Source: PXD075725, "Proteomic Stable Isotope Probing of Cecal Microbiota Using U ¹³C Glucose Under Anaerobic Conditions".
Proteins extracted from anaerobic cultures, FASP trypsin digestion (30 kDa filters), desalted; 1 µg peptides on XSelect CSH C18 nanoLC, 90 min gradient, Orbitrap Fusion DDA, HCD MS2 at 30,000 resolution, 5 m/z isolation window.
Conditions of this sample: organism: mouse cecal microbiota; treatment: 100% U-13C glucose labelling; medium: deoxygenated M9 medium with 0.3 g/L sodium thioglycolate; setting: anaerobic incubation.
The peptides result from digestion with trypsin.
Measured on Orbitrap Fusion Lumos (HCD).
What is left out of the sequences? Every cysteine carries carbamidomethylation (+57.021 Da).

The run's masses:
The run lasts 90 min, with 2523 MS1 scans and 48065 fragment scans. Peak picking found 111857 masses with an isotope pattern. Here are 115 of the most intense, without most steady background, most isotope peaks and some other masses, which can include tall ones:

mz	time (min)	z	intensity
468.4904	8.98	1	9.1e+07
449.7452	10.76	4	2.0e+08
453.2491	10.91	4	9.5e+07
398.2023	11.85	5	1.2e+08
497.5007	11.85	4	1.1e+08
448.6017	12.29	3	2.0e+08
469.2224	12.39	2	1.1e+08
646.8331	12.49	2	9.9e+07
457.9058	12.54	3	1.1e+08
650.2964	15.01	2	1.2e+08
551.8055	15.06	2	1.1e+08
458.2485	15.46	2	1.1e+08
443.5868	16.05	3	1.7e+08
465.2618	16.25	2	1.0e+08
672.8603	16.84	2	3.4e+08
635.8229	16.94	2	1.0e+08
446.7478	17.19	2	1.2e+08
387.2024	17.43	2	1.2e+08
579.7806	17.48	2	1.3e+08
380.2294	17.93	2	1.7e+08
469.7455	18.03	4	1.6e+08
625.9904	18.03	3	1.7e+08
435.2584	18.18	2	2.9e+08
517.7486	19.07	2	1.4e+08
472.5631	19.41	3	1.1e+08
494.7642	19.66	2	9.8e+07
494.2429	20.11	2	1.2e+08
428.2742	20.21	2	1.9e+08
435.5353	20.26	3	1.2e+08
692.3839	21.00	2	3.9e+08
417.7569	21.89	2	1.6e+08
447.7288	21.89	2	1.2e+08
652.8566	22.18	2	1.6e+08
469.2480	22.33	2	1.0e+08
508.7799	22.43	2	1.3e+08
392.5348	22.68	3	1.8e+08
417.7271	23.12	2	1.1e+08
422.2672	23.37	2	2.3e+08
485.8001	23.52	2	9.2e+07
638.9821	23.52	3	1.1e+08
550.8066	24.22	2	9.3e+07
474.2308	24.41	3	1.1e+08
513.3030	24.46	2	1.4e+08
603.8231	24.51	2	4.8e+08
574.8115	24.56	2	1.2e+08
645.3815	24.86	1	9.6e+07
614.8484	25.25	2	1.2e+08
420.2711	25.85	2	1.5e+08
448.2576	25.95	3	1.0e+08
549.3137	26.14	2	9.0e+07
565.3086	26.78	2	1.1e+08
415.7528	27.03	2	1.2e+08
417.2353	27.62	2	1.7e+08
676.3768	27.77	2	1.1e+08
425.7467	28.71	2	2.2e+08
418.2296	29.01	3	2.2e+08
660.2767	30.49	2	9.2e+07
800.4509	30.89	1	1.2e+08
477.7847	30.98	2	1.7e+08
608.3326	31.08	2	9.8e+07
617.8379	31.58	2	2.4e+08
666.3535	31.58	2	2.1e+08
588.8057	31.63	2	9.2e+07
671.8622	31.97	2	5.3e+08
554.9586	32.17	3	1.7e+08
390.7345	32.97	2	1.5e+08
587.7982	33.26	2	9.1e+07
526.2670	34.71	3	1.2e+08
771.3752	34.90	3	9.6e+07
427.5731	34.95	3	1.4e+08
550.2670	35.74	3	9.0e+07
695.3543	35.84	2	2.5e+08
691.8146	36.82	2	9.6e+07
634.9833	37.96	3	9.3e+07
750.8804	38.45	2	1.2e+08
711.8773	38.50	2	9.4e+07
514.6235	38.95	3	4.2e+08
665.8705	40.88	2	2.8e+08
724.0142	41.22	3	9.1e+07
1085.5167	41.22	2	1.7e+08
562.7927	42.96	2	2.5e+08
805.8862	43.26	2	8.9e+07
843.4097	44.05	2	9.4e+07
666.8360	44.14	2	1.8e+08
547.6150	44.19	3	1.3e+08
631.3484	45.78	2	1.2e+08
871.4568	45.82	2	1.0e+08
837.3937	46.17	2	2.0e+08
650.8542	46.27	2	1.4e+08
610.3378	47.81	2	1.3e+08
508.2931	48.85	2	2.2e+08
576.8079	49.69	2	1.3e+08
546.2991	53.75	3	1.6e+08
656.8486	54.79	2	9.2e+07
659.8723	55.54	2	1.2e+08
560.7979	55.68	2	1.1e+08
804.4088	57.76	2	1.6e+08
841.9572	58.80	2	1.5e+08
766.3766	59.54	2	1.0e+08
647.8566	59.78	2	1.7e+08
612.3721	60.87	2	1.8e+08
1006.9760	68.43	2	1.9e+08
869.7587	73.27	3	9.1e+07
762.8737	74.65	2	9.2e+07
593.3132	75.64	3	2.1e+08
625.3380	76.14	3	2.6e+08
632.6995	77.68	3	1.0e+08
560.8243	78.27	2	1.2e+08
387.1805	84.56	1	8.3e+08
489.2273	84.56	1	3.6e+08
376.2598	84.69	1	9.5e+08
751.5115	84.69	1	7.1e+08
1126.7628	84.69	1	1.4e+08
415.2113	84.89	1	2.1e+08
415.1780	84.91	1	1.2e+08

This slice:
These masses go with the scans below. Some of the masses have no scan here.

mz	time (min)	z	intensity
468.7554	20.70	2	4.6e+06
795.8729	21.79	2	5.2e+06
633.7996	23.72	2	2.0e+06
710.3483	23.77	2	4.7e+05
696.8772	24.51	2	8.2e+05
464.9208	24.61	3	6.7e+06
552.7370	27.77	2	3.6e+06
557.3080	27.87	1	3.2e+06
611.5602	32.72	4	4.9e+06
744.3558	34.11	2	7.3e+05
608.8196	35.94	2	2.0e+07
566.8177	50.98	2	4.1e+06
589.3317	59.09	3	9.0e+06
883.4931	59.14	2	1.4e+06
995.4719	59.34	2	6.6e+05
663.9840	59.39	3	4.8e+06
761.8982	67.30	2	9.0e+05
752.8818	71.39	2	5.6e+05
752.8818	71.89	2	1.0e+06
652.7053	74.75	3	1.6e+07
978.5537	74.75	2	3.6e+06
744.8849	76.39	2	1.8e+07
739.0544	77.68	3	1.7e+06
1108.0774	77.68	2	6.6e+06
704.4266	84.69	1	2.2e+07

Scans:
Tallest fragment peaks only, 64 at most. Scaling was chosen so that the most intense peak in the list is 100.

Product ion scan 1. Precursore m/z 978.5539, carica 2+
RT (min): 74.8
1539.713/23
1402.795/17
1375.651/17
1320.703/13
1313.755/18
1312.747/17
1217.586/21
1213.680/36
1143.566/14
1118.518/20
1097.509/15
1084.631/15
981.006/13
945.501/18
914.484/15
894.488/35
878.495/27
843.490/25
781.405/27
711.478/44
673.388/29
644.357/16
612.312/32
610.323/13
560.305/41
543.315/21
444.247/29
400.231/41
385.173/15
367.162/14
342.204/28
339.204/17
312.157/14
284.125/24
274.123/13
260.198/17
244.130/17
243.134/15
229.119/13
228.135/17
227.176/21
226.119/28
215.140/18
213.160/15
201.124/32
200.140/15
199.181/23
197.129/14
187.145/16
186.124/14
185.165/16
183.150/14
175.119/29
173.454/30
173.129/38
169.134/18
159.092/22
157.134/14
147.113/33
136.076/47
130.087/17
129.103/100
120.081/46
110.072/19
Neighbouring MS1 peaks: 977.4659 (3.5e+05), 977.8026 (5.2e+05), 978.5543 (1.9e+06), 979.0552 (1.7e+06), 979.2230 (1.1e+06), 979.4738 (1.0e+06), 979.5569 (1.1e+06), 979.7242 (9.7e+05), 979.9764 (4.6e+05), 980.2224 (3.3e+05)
Candidate: TVKDSLVEQIAVIGENLK
Chance of being right: 99%
Fragment assignments: y1-18 at 129.103 | y1-17 at 130.087 | y1 at 147.113 | a2 at 173.129 | b2 at 201.124 | y2 at 260.198 | internal LVE at 342.204 | b4 at 444.247 | y5 at 560.305 | b6 at 644.357 | y6 at 673.388 | y8 at 843.490 | y16^2 at 878.495 | y10 at 1084.631 | y11 at 1213.680 | y12 at 1312.747 | y12 13C at 1313.755

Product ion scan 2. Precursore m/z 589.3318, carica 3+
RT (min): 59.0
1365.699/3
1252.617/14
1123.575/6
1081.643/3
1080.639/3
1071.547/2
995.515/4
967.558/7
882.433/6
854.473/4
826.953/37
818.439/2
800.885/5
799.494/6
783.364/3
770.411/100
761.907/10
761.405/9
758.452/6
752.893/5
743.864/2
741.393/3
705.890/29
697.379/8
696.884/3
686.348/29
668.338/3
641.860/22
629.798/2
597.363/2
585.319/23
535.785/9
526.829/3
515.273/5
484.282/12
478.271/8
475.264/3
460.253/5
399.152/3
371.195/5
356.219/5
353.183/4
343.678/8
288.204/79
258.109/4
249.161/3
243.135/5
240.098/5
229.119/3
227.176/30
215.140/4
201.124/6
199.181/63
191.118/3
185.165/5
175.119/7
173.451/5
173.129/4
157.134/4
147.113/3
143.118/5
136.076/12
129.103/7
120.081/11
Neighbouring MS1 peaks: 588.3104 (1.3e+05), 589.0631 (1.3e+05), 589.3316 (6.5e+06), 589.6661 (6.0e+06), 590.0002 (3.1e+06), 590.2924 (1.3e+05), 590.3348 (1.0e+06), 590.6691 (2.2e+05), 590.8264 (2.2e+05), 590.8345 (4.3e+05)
Candidate: ILEQLVDRIPEGDIR
Chance of being right: 99%
Fragment assignments: y1 at 175.119 | a2 at 199.181 | internal DI-28 at 201.124 | internal LE-28 at 215.140 | b2 at 227.176 | internal DI at 229.119 | internal EQ-18 at 240.098 | internal LE at 243.135 | internal EQ at 258.109 | y2 at 288.204 | y6^2 at 343.678 | internal LEQ-18 at 353.183 | b3 at 356.219 | internal LEQ at 371.195 | internal PEGD at 399.152 | y4 at 460.253 | y8^2 at 478.271 | b4 at 484.282 | y9^2 at 535.785 | y10^2 at 585.319 | b5 at 597.363 | y11^2 at 641.860 | y6-18 at 668.338 | y6 at 686.348 | y12-18^2 at 696.884 | y12-17^2 at 697.379 | y12^2 at 705.890 | y13-18^2 at 761.405 | y13-18^2 13C at 761.907 | y13^2 at 770.411 | y14-17^2 at 818.439 | y14^2 at 826.953 | b8 at 967.558 | b9 at 1080.639 | b9 13C at 1081.643

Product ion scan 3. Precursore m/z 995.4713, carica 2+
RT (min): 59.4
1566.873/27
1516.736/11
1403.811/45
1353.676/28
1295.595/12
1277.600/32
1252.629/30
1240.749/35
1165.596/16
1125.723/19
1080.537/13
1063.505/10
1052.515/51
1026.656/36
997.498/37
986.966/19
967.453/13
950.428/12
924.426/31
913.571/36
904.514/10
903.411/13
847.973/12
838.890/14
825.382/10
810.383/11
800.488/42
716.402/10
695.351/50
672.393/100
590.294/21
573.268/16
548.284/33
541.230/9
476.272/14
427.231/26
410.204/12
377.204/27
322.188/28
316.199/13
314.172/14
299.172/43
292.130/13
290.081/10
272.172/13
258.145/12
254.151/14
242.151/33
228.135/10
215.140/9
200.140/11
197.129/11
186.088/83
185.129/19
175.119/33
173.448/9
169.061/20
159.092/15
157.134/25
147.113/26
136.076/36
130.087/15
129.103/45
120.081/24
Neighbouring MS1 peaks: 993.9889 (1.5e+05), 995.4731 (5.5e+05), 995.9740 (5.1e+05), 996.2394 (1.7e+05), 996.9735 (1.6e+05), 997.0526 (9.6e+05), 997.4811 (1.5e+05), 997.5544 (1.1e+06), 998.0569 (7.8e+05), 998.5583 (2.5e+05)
Candidate: ALECYTSIKNDFPEFR
Chance of being right: 99%
Fragment assignments: F immonium at 120.081 | Y immonium at 136.076 | a2 at 157.134 | y1 at 175.119 | b2 at 185.129 | b3 at 314.172 | y2 at 322.188 | y4 at 548.284 | y5 at 695.351 | y6 at 810.383 | y13^2 at 838.890 | y14^2 at 903.411 | y7 at 924.426 | parent-17^2 at 986.966 | y8 at 1052.515 | y9 at 1165.596 | y10 at 1252.629 | b11 at 1295.595 | y11 at 1353.676 | y12 at 1516.736

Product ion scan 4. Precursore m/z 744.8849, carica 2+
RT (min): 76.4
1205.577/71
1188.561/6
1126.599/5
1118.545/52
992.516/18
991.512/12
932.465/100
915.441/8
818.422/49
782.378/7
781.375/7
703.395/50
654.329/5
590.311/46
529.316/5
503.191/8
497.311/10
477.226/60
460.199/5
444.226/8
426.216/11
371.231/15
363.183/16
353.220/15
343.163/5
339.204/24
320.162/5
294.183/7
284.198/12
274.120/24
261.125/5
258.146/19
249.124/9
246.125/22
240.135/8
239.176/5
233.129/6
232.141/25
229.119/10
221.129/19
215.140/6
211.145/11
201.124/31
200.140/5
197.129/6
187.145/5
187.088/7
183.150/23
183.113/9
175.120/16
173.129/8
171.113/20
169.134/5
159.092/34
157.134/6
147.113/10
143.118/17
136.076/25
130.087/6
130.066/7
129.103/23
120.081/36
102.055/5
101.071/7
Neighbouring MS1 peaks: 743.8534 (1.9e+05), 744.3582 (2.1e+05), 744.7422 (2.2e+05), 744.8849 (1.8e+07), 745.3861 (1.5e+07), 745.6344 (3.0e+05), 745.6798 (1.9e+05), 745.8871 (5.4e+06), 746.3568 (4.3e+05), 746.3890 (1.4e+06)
Candidate: LGISWNDLINMGR
Chance of being right: 99%
Fragment assignments: a2 at 143.118 | W immonium at 159.092 | b2 at 171.113 | internal IS-28 at 173.129 | y1 at 175.120 | internal IS-18 at 183.113 | internal IS at 201.124 | internal DL at 229.119 | y2 at 232.141 | internal GIS-18 at 240.135 | internal SW-28 at 246.125 | internal GIS at 258.146 | internal SW at 274.120 | b3 at 284.198 | internal NDL at 343.163 | b4-18 at 353.220 | y3 at 363.183 | b4 at 371.231 | internal GISW at 444.226 | y4-17 at 460.199 | y4 at 477.226 | internal SWND at 503.191 | y5 at 590.311 | b6-17 at 654.329 | y6 at 703.395 | y7 at 818.422 | y8-17 at 915.441 | y8 at 932.465 | y9 at 1118.545 | b10 at 1126.599 | y10-17 at 1188.561 | y10 at 1205.577

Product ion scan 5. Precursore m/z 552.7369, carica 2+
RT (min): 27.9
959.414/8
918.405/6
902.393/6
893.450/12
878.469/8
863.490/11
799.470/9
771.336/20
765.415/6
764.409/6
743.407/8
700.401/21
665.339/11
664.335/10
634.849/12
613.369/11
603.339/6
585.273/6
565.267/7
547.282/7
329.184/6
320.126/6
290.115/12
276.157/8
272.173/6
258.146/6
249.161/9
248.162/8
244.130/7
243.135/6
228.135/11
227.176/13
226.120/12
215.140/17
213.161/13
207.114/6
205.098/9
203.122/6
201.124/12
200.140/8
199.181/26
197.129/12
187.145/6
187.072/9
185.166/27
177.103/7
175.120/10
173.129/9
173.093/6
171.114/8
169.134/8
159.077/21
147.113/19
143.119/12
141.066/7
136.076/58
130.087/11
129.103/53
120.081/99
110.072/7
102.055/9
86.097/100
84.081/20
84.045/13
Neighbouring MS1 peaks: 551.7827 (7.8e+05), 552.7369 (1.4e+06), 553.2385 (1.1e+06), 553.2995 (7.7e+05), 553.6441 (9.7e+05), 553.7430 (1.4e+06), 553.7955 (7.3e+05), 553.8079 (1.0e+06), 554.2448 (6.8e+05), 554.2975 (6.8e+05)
Candidate: DAFGEGYSMK
Chance of being right: 90%
Fragment assignments: E-18 immonium at 84.045 | K-17 immonium at 84.081 | E immonium at 102.055 | F immonium at 120.081 | y1-18 at 129.103 | y1-17 at 130.087 | Y immonium at 136.076 | y1 at 147.113 | a2 at 159.077 | b2 at 187.072 | y5 at 585.273 | y7 at 771.336 | y8 at 918.405

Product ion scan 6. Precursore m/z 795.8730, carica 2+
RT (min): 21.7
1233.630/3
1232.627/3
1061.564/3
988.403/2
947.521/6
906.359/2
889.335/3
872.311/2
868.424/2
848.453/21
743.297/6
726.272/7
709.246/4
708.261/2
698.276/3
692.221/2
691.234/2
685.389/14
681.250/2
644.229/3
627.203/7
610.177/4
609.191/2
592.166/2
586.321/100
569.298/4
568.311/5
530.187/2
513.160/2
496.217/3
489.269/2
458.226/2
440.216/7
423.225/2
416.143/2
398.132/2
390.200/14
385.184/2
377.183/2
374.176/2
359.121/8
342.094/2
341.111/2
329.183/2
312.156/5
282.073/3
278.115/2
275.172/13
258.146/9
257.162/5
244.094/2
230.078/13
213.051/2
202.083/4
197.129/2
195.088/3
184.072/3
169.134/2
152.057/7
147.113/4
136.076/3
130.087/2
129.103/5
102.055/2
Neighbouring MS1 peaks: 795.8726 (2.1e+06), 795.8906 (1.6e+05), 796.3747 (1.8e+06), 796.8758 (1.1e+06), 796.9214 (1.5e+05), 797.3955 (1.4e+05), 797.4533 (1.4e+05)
Candidate: NDEGNNVYVPVDQK
Chance of being right: 99%
Fragment assignments: E immonium at 102.055 | y1-18 at 129.103 | y1-17 at 130.087 | Y immonium at 136.076 | y1 at 147.113 | internal VP-28 at 169.134 | internal VP at 197.129 | a2 at 202.083 | b2-17 at 213.051 | b2 at 230.078 | internal DQ at 244.094 | y2-18 at 257.162 | y2-17 at 258.146 | y2 at 275.172 | internal PVD at 312.156 | b3-18 at 341.111 | b3-17 at 342.094 | b3 at 359.121 | internal NVY at 377.183 | internal GNNV at 385.184 | y3 at 390.200 | b4-18 at 398.132 | b4 at 416.143 | internal PVDQ at 440.216 | y4 at 489.269 | b5-17 at 513.160 | b5 at 530.187 | y5-18 at 568.311 | y5-17 at 569.298 | y5 at 586.321 | b6-17 at 627.203 | b6 at 644.229 | y6 at 685.389 | b7-17 at 726.272 | b7 at 743.297 | y7 at 848.453 | b8-17 at 889.335 | b8 at 906.359 | y8 at 947.521 | b9-17 at 988.403 | y9 at 1061.564 | y11 at 1232.627 | y11 13C at 1233.630

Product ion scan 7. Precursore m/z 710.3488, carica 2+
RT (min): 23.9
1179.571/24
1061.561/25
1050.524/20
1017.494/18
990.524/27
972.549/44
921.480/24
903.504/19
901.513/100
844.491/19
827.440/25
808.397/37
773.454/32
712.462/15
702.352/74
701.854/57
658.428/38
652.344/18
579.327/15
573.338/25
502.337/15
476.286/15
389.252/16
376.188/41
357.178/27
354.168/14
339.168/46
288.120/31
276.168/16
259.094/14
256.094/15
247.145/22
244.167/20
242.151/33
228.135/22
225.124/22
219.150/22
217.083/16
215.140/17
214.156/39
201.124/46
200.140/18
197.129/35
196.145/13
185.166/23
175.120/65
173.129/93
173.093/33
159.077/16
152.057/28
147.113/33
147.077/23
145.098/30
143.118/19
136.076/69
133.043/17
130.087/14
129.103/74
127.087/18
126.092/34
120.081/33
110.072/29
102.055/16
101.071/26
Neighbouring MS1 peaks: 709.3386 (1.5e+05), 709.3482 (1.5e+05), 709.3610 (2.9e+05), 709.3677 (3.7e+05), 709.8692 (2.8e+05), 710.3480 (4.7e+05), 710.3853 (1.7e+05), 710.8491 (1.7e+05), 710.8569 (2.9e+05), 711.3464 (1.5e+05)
Candidate: TADCAGADGVIITR
Chance of being right: 99%
Fragment assignments: C(cam) immonium at 133.043 | a2 at 145.098 | b2 at 173.093 | y1 at 175.120 | y2 at 276.168 | b3 at 288.120 | y3 at 389.252 | y4 at 502.337 | y6 at 658.428 | y7 at 773.454 | y8 at 844.491 | y9 at 901.513 | y10 at 972.549

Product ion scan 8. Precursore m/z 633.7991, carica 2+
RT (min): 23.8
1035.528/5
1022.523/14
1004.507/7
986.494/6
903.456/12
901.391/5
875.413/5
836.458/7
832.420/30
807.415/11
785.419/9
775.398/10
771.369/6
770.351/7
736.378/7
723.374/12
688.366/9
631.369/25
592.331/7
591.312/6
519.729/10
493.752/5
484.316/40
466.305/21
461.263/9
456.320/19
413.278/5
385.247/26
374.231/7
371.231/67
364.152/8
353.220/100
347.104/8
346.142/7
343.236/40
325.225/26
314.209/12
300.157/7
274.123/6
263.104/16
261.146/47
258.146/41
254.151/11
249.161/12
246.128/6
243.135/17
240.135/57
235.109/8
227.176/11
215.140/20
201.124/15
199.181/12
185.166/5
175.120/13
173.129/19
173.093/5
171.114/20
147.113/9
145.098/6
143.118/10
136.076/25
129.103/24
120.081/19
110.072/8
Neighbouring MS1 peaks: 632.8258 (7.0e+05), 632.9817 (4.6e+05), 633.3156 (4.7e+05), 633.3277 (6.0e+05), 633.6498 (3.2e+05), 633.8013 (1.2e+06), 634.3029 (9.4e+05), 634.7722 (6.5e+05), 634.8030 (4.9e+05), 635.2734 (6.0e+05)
Candidate: FDTAGSAEEIAR
Chance of being right: 90%
Fragment assignments: F immonium at 120.081 | y1 at 175.120 | a2 at 235.109 | b2 at 263.104 | b3-18 at 346.142 | b3 at 364.152 | y10-18^2 at 493.752 | y6 at 688.366 | y7 at 775.398 | y8 at 832.420 | y9 at 903.456 | y10-18 at 986.494 | y10 at 1004.507

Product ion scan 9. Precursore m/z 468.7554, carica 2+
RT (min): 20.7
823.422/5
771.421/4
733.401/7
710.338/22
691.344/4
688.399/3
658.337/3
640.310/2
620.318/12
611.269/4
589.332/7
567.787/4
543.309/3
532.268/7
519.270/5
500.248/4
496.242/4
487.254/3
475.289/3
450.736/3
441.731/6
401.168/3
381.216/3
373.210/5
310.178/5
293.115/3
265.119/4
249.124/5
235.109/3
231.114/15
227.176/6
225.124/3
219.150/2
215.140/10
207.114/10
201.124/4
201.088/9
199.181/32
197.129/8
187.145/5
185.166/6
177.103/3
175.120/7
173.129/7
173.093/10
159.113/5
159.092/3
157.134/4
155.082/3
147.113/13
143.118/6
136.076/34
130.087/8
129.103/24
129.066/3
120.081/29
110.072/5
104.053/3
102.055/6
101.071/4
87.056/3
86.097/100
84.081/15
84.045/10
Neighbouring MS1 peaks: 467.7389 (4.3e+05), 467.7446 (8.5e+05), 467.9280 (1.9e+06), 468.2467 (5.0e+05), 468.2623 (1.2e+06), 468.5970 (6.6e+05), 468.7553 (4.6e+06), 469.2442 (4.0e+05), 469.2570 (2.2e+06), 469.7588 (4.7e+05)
Candidate: IIVDDAYK
Chance of being right: 99%
Fragment assignments: K-17 immonium at 84.081 | L/I immonium at 86.097 | y1-18 at 129.103 | y1-17 at 130.087 | Y immonium at 136.076 | y1 at 147.113 | a2 at 199.181 | internal AY-28 at 207.114 | b2 at 227.176 | internal AY at 235.109 | y2 at 310.178 | y3 at 381.216 | internal VDDA at 401.168 | y4 at 496.242 | y5 at 611.269 | y6 at 710.338 | y7 at 823.422

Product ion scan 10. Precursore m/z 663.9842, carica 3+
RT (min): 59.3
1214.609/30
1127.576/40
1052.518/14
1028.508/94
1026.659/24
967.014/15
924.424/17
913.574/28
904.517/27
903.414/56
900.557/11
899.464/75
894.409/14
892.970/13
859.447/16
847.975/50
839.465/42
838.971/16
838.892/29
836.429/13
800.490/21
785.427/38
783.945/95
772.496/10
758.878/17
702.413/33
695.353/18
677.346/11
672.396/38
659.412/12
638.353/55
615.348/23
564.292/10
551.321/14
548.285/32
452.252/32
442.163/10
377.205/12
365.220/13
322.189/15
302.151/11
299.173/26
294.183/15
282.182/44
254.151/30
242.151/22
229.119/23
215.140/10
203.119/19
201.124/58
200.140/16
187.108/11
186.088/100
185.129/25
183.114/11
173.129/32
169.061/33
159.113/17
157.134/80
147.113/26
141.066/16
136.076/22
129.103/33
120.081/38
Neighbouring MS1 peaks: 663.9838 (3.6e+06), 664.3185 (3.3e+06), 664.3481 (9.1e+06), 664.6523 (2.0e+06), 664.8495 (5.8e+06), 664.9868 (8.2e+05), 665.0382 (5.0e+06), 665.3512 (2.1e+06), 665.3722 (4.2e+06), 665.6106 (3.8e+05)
Same neutral mass as scan 3, in a different charge state and at about the same time. Shared peaks include that scan's b2, y2, y4, y5, y7, y8, y13^2 and y14^2.
Candidate: ALECYTSIKNDFPEFR
Chance of being right: 99%
Fragment assignments: F immonium at 120.081 | Y immonium at 136.076 | a2 at 157.134 | b2 at 185.129 | y2 at 322.189 | y4 at 548.285 | y11^2 at 677.346 | y5 at 695.353 | y12^2 at 758.878 | y13^2 at 838.892 | y14-18^2 at 894.409 | y14^2 at 903.414 | y7 at 924.424 | y8 at 1052.518
Probable second peptide in the scan: LSVENFSVSAFK/2 at m/z 664.35, with y1 at 147.113 | b2 at 201.124 | y2 at 294.183 | y3 at 365.220 | y4 at 452.252 | y5 at 551.321 | y6 at 638.353 | y7 at 785.427 | y8 at 899.464 | y9 at 1028.508 | y10 at 1127.576 | y11 at 1214.609

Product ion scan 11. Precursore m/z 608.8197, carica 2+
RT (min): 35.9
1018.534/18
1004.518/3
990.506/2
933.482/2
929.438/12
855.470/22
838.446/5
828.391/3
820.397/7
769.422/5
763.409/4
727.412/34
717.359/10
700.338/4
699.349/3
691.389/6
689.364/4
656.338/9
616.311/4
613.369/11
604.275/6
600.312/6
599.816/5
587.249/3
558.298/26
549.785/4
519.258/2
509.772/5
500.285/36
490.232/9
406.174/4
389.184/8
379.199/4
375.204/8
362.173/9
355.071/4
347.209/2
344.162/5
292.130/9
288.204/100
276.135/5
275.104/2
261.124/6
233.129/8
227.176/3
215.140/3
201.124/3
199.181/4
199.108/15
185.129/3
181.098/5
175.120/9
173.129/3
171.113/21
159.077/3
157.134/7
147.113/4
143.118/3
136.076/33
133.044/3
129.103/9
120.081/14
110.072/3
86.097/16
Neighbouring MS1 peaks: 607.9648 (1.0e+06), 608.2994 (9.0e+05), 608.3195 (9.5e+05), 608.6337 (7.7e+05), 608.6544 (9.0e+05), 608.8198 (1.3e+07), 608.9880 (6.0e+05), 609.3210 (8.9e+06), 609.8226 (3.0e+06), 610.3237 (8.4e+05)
Candidate: TPYQNLPDLR
Chance of being right: 99%
Fragment assignments: L/I immonium at 86.097 | Y immonium at 136.076 | a2 at 171.113 | y1 at 175.120 | b2-18 at 181.098 | b2 at 199.108 | internal PY-28 at 233.129 | internal PY at 261.124 | y2 at 288.204 | internal YQ at 292.130 | b3-18 at 344.162 | b3 at 362.173 | internal PYQ at 389.184 | internal YQN at 406.174 | b4 at 490.232 | y4 at 500.285 | y8^2 at 509.772 | internal YQNL at 519.258 | y9-17^2 at 549.785 | y9^2 at 558.298 | b5-17 at 587.249 | parent-18^2 at 599.816 | parent-17^2 at 600.312 | b5 at 604.275 | y5 at 613.369 | internal PYQNL at 616.311 | a6 at 689.364 | b6-18 at 699.349 | b6-17 at 700.338 | b6 at 717.359 | y6 at 727.412 | y7-17 at 838.446 | y7 at 855.470 | b8 at 929.438 | y8 at 1018.534

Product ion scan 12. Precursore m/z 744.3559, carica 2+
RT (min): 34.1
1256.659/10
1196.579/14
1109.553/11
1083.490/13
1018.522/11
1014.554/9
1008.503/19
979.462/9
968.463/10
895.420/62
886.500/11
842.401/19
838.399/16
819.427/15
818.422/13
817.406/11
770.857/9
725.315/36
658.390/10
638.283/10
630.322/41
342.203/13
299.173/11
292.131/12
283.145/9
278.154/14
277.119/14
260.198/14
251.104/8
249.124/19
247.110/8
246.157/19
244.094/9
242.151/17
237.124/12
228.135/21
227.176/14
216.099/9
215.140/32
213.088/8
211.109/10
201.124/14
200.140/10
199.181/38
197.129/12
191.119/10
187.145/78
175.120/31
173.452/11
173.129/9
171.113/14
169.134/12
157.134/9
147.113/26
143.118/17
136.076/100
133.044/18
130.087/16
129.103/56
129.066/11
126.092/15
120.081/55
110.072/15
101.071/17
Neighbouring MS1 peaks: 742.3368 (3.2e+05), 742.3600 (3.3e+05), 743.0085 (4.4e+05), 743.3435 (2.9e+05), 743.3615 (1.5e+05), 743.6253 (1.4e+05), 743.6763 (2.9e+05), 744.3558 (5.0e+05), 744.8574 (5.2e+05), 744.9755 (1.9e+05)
Candidate: GAYSTLGISSSADMK
Chance of being right: 99%
Fragment assignments: a2 at 101.071 | b2 at 129.066 | y1-18 at 129.103 | y1-17 at 130.087 | Y immonium at 136.076 | y1 at 147.113 | y2 at 278.154 | b3 at 292.131 | y6 at 638.283 | y7 at 725.315 | y8 at 838.399 | y9 at 895.420 | y10 at 1008.503 | y11 at 1109.553 | y12 at 1196.579

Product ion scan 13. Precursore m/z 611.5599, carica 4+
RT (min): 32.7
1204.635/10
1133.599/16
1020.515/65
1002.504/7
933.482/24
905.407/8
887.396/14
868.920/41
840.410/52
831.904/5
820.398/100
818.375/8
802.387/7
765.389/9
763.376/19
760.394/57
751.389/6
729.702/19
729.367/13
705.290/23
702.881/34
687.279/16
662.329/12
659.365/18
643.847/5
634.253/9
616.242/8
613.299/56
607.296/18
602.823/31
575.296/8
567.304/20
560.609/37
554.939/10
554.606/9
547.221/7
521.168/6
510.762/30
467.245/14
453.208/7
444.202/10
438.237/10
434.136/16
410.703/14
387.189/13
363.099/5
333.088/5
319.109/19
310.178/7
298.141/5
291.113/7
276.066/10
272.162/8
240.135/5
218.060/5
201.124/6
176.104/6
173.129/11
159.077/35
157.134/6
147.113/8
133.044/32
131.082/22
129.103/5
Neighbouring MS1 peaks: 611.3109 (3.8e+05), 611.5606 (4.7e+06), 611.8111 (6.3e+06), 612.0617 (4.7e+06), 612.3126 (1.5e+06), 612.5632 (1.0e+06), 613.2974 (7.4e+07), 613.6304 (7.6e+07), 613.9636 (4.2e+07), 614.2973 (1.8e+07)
Candidate: ASVPSGASTGVNEALELRDGDKNR
Chance of being right: 60%
Runners-up: other - 40%
Fragment assignments: a2 at 131.082 | b2 at 159.077 | b3-18 at 240.135 | parent-17^4 at 607.296 | y11^2 at 643.847 | y21^3 at 729.367 | y21^3 13C at 729.702 | y13^2 at 765.389

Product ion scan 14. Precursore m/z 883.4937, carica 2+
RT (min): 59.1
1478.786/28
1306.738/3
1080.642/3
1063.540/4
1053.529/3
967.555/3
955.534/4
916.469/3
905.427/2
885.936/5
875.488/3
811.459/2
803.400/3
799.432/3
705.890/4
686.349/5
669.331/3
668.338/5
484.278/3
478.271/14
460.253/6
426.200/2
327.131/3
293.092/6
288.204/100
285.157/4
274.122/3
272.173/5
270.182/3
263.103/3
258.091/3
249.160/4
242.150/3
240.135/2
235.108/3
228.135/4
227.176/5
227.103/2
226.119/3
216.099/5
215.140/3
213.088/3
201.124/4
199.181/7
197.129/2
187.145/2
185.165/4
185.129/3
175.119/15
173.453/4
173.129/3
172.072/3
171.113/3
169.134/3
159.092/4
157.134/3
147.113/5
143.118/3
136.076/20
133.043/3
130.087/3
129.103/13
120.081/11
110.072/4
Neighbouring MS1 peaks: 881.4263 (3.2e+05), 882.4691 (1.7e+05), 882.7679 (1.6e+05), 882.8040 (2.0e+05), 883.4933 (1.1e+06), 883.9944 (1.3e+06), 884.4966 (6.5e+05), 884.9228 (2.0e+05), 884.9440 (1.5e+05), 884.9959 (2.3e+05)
The same neutral mass as scan 2, in a different charge state and at about the same time. Shared peaks include scan 2's b8, b9, y1, y2, y4, y6, y8^2 and y12^2.
Candidate: ILEQLVDRIPEGDIR
Chance of being right: 99%
Fragment assignments: y1 at 175.119 | a2 at 199.181 | internal PE at 227.103 | b2 at 227.176 | internal QL at 242.150 | y2 at 288.204 | y4 at 460.253 | y8^2 at 478.271 | b4 at 484.278 | y6-18 at 668.338 | y6 at 686.349 | y12^2 at 705.890 | y7 at 799.432 | b7 at 811.459 | y8 at 955.534 | b8 at 967.555 | y9-17 at 1053.529 | b9 at 1080.642 | b11 at 1306.738 | b13 at 1478.786

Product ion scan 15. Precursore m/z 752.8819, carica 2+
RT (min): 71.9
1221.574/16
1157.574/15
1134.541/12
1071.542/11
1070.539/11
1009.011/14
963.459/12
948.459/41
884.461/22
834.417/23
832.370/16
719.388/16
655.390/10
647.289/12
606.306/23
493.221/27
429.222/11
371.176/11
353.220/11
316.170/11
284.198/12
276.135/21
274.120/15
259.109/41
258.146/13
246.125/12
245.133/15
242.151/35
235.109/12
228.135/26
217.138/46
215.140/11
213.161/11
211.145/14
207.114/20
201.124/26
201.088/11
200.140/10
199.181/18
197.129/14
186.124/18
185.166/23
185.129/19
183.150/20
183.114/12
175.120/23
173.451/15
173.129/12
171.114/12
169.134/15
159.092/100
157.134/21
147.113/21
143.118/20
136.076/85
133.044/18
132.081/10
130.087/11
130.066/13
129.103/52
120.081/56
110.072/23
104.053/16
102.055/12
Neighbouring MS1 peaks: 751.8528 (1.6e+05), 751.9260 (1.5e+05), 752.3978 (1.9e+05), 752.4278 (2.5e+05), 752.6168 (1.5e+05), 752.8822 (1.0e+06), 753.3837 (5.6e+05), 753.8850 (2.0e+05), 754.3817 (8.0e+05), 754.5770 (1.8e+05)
Compared with scan 4, this peptide measures about 15.99 Da heavier. Recurring here: scan 4's b2, b3 and y1. Moved by the same mass: that scan's y4 to 493.221, y5 to 606.306, y6 to 719.388, y7 to 834.417, y8 to 948.459.
Candidate: LGISWNDLINM(ox)GR
Chance of being right: 99%
Fragment assignments: M immonium at 104.053 | a2 at 143.118 | W immonium at 159.092 | b2 at 171.114 | y1 at 175.120 | internal GIS at 258.146 | b3 at 284.198 | b4-18 at 353.220 | y4-64 at 429.222 | y4 at 493.221 | y5 at 606.306 | y6-64 at 655.390 | y6 at 719.388 | y7 at 834.417 | y8-64 at 884.461 | y8 at 948.459 | y9-64 at 1070.539 | y9-64 13C at 1071.542 | y9 at 1134.541 | y10-64 at 1157.574 | y10 at 1221.574

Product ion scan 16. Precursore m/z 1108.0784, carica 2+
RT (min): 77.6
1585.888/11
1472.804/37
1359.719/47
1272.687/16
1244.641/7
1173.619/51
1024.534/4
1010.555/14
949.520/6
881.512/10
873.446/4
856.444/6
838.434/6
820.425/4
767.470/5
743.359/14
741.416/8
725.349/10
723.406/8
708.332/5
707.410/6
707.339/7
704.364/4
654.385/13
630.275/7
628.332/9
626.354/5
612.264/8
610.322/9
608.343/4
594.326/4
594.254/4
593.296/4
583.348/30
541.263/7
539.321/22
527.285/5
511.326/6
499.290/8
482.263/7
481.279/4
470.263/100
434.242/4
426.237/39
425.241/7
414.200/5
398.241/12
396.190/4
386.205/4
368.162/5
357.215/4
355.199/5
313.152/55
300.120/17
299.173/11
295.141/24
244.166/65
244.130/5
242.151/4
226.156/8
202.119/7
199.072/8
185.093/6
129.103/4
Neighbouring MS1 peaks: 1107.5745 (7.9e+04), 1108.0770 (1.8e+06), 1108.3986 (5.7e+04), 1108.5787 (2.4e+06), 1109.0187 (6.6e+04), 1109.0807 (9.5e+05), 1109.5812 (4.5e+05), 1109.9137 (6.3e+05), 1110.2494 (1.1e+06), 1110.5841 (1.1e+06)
Candidate: DTTPSQILSVYENLALPEPK
Chance of being right: 99%
Fragment assignments: y1-18 at 129.103 | internal PS at 185.093 | b2-18 at 199.072 | y2-18 at 226.156 | internal QI at 242.151 | y2 at 244.166 | internal PSQ-18 at 295.141 | internal NLA at 299.173 | b3-18 at 300.120 | internal PSQ at 313.152 | y3-18 at 355.199 | internal TPSQ at 414.200 | internal PSQI at 426.237 | y4 at 470.263 | internal PSQIL at 539.321 | y5 at 583.348 | b6-18 at 612.264 | internal PSQILS at 626.354 | y11-17^2 at 628.332 | b6 at 630.275 | y6 at 654.385 | b7-18 at 725.349 | b7 at 743.359 | y7 at 767.470 | b8-18 at 838.434 | b8 at 856.444 | y8 at 881.512 | y17^2 at 949.520 | y9 at 1010.555 | b10-18 at 1024.534 | y10 at 1173.619 | y11 at 1272.687 | y12 at 1359.719 | y13 at 1472.804 | y14 at 1585.888

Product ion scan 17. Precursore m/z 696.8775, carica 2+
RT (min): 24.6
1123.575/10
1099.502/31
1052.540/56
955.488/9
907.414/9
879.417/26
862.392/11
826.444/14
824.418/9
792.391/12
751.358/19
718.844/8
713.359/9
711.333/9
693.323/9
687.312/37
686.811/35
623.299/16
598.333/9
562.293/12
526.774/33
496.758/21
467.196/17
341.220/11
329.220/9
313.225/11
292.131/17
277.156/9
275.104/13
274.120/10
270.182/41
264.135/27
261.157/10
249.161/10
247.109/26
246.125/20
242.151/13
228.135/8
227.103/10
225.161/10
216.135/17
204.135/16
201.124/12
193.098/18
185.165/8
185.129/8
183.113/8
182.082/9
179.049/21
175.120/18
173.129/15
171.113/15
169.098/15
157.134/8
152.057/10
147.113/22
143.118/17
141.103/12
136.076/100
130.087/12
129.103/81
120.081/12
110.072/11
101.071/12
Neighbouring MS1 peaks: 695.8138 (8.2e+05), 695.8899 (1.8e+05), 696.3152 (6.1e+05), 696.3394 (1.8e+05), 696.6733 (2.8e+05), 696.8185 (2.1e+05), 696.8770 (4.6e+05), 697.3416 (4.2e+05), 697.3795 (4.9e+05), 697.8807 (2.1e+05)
Candidate: VGIAPEIDTHVNK
Chance of being right: 99%
Fragment assignments: H immonium at 110.072 | a2 at 129.103 | y1-17 at 130.087 | y1 at 147.113 | internal GIA at 242.151 | y2 at 261.157 | b3 at 270.182 | a4 at 313.225 | b4 at 341.220 | y9^2 at 526.774 | y10^2 at 562.293 | y5 at 598.333 | internal PEIDTH at 693.323 | y6 at 713.359 | y7 at 826.444 | y8 at 955.488 | y9 at 1052.540 | y10 at 1123.575

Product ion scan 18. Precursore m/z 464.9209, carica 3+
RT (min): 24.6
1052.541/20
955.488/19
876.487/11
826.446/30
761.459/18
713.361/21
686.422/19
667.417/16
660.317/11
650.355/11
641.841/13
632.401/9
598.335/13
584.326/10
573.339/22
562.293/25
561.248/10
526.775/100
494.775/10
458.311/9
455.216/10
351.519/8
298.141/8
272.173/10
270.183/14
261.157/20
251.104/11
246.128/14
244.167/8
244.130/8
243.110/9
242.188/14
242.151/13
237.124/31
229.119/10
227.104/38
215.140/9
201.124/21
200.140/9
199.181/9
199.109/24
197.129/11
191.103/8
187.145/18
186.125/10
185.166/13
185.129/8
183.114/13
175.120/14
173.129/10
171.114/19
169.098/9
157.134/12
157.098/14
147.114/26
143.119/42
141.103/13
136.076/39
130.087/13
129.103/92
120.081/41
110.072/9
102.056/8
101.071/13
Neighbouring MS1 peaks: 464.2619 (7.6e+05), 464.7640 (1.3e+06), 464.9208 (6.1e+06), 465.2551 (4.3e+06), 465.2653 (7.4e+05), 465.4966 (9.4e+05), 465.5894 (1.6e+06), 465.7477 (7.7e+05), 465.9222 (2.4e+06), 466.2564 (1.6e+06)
Same neutral mass as scan 17, in a different charge state and at about the same time. Shared peaks include that scan's y2, y5, y6, y7, y8, y9, y9^2 and y10^2.
Candidate: VGIAPEIDTHVNK
Chance of being right: 99%
Fragment assignments: E immonium at 102.056 | H immonium at 110.072 | a2 at 129.103 | y1-17 at 130.087 | y1 at 147.114 | b2 at 157.098 | internal GIA at 242.151 | a3 at 242.188 | y2-17 at 244.130 | y2 at 261.157 | b3 at 270.183 | internal APE at 298.141 | internal PEID at 455.216 | y9^2 at 526.775 | y10^2 at 562.293 | y5 at 598.335 | y6 at 713.361 | y7 at 826.446 | y8 at 955.488 | y9 at 1052.541

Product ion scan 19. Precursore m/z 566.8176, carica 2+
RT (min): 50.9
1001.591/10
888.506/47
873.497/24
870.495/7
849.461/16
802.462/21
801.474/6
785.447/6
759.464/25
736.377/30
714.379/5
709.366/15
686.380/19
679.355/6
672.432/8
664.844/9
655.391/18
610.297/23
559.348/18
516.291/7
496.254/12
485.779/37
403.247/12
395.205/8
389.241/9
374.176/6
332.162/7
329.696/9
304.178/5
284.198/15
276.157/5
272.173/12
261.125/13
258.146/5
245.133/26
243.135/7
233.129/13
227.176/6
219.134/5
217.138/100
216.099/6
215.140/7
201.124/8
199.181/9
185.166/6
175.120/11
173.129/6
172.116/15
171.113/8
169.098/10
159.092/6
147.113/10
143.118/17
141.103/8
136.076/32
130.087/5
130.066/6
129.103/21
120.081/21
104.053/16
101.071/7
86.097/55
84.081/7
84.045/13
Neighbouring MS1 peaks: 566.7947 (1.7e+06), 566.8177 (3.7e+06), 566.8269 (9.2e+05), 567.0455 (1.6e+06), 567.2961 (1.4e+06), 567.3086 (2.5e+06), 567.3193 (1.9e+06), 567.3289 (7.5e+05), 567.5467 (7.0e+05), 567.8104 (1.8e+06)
Candidate: MLESIGLLEK
Chance of being right: 99%
Fragment assignments: E-18 immonium at 84.045 | K-17 immonium at 84.081 | L/I immonium at 86.097 | M immonium at 104.053 | y1-18 at 129.103 | y1-17 at 130.087 | y1 at 147.113 | a2 at 217.138 | b2 at 245.133 | y2-18 at 258.146 | y2 at 276.157 | internal IGL at 284.198 | b3 at 374.176 | y3 at 389.241 | y5 at 559.348 | y6 at 672.432 | y7 at 759.464 | y8-18 at 870.495 | y8 at 888.506 | y9 at 1001.591
Probable second peptide in the scan: FRVPWVDDKGQVQVNTGYR/4 at m/z 566.79, with y1 at 175.120 | b2 at 304.178 | y3 at 395.205 | b3 at 403.247 | y4 at 496.254 | y5 at 610.297 | b5 at 686.380 | y6 at 709.366 | b6 at 785.447

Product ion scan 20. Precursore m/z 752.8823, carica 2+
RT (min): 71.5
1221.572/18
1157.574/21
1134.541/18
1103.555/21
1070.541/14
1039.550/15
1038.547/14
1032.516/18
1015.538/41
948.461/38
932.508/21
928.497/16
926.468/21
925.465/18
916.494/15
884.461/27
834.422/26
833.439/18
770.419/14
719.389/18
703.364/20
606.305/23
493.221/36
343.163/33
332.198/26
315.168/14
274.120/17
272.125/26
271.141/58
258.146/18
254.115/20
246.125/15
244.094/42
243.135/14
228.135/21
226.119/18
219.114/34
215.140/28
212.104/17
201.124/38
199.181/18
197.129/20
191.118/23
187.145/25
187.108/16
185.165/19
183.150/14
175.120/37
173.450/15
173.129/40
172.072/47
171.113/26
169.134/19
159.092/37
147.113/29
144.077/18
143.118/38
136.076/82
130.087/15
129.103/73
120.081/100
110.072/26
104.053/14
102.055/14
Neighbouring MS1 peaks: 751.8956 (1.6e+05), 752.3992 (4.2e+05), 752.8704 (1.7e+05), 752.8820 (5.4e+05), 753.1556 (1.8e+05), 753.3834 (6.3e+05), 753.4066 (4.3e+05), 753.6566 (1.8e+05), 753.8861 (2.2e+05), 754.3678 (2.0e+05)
The same precursor as scan 15 and at about the same time. Recurring here: that scan's y1, y4, y5, y6, y7, y8, y9 and y10.
Candidate: LGISWNDLINM(ox)GR
Chance of being right: 99%
Fragment assignments: M immonium at 104.053 | a2 at 143.118 | W immonium at 159.092 | b2 at 171.113 | y1 at 175.120 | y4 at 493.221 | y5 at 606.305 | y6 at 719.389 | y7-64 at 770.419 | y7 at 834.422 | y8-64 at 884.461 | y8 at 948.461 | y9-64 at 1070.541 | y9 at 1134.541 | y10-64 at 1157.574 | y10 at 1221.572

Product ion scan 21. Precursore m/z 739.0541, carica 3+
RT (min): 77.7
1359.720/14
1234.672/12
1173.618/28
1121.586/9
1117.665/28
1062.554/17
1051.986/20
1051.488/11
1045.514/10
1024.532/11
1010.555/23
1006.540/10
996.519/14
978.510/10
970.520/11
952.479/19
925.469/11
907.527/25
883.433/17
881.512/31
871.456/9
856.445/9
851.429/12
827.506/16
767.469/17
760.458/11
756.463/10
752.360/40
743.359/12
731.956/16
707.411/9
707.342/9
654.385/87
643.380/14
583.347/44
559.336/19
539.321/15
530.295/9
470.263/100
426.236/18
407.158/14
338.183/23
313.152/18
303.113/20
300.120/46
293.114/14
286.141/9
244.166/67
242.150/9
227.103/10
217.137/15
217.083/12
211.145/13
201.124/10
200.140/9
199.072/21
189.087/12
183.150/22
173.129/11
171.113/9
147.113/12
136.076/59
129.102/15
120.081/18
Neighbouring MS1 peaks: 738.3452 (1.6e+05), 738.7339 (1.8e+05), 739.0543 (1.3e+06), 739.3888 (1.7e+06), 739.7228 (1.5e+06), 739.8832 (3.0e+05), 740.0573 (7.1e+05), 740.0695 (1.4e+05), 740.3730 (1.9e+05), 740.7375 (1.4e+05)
Same neutral mass as scan 16, at another charge and at about the same time. Recurring here: that scan's y4, y5, y6, y7, y8, y9, y10 and y12.
Candidate: DTTPSQILSVYENLALPEPK
Chance of being right: 99%
Fragment assignments: y1-18 at 129.102 | Y immonium at 136.076 | y1 at 147.113 | internal LS-28 at 173.129 | internal LP-28 at 183.150 | a2 at 189.087 | b2-18 at 199.072 | internal LS at 201.124 | internal LP at 211.145 | b2 at 217.083 | internal PE at 227.103 | internal QI at 242.150 | y2 at 244.166 | internal TPS at 286.141 | internal YE at 293.114 | b3-18 at 300.120 | internal PSQ at 313.152 | internal YEN at 407.158 | internal PSQI at 426.236 | y4 at 470.263 | internal PSQIL at 539.321 | y5 at 583.347 | y6 at 654.385 | b7 at 743.359 | y7 at 767.469 | b8 at 856.445 | y8 at 881.512 | b9-18 at 925.469 | y9 at 1010.555 | b10-18 at 1024.532 | y10 at 1173.618 | y12 at 1359.720

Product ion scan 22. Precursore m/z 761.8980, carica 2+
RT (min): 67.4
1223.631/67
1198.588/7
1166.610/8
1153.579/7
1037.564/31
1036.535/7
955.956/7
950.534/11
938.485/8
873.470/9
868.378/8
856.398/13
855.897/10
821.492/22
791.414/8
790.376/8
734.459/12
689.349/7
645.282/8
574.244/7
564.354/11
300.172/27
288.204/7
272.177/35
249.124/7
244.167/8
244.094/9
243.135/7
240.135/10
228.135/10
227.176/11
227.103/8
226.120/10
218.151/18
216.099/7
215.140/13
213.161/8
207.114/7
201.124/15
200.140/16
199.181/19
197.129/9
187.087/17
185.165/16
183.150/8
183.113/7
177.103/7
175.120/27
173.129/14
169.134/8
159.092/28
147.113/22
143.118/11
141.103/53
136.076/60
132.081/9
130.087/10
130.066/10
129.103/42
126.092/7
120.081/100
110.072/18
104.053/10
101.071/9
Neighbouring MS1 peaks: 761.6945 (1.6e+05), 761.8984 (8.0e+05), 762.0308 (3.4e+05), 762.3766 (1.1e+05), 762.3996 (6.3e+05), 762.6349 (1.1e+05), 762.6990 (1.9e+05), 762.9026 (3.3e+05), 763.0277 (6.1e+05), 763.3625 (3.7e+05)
Candidate: LWGESESGIYLLR
Chance of being right: 99%
Fragment assignments: Y immonium at 136.076 | W immonium at 159.092 | y1 at 175.120 | a2 at 272.177 | y2 at 288.204 | b2 at 300.172 | y4 at 564.354 | y6 at 734.459 | y7 at 821.492 | y8 at 950.534 | y9 at 1037.564 | y10 at 1166.610 | y11 at 1223.631

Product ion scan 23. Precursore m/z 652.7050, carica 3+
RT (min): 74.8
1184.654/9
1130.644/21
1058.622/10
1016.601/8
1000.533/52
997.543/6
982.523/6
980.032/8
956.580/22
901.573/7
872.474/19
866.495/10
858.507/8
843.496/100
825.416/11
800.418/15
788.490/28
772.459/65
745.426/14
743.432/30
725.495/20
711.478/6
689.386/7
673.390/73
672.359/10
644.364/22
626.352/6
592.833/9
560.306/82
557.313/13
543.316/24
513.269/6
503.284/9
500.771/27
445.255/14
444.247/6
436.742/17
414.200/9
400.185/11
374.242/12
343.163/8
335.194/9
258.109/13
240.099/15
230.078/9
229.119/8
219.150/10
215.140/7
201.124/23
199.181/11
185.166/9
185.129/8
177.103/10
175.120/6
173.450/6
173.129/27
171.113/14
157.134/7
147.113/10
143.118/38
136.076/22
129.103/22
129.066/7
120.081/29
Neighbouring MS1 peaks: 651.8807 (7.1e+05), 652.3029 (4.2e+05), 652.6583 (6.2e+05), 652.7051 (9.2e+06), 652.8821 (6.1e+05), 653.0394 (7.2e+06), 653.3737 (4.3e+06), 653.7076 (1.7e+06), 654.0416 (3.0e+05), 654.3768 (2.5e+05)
The same neutral mass as scan 1, at another charge and at about the same time. Shared peaks include that scan's b2, b4, b6, y1, y5, y6 and y8.
Candidate: TVKDSLVEQIAVIGENLK
Chance of being right: 99%
Fragment assignments: y1-18 at 129.103 | internal AV-28 at 143.118 | y1 at 147.113 | internal IA-28 at 157.134 | internal AV at 171.113 | a2 at 173.129 | internal IA at 185.129 | b2 at 201.124 | internal VE at 229.119 | internal EQ-18 at 240.099 | internal EQ at 258.109 | y3 at 374.242 | internal IGEN at 414.200 | b8^2 at 436.742 | b4 at 444.247 | b9^2 at 500.771 | y4 at 503.284 | b5-18 at 513.269 | b10^2 at 557.313 | y5 at 560.306 | b11^2 at 592.833 | b6-18 at 626.352 | b6 at 644.364 | y6 at 673.390 | b7 at 743.432 | y7 at 772.459 | y8 at 843.496 | b8 at 872.474 | y9 at 956.580 | b9-18 at 982.523 | b9 at 1000.533 | b11 at 1184.654

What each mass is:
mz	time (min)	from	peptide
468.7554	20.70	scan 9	IIVDDAYK
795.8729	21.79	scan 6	NDEGNNVYVPVDQK
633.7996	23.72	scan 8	FDTAGSAEEIAR
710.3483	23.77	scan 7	TADCAGADGVIITR
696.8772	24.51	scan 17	VGIAPEIDTHVNK
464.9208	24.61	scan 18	VGIAPEIDTHVNK
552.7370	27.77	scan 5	DAFGEGYSMK
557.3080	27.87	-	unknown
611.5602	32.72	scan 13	ASVPSGASTGVNEALELRDGDKNR (uncertain)
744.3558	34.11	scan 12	GAYSTLGISSSADMK
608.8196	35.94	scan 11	TPYQNLPDLR
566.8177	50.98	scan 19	MLESIGLLEK
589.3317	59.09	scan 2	ILEQLVDRIPEGDIR
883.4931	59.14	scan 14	ILEQLVDRIPEGDIR
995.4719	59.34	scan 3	ALECYTSIKNDFPEFR
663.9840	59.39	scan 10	ALECYTSIKNDFPEFR
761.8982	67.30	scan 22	LWGESESGIYLLR
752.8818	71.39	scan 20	LGISWNDLINM(ox)GR
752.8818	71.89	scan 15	LGISWNDLINM(ox)GR
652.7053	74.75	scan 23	TVKDSLVEQIAVIGENLK
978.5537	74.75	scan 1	TVKDSLVEQIAVIGENLK
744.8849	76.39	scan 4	LGISWNDLINMGR
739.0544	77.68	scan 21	DTTPSQILSVYENLALPEPK
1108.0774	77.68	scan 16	DTTPSQILSVYENLALPEPK
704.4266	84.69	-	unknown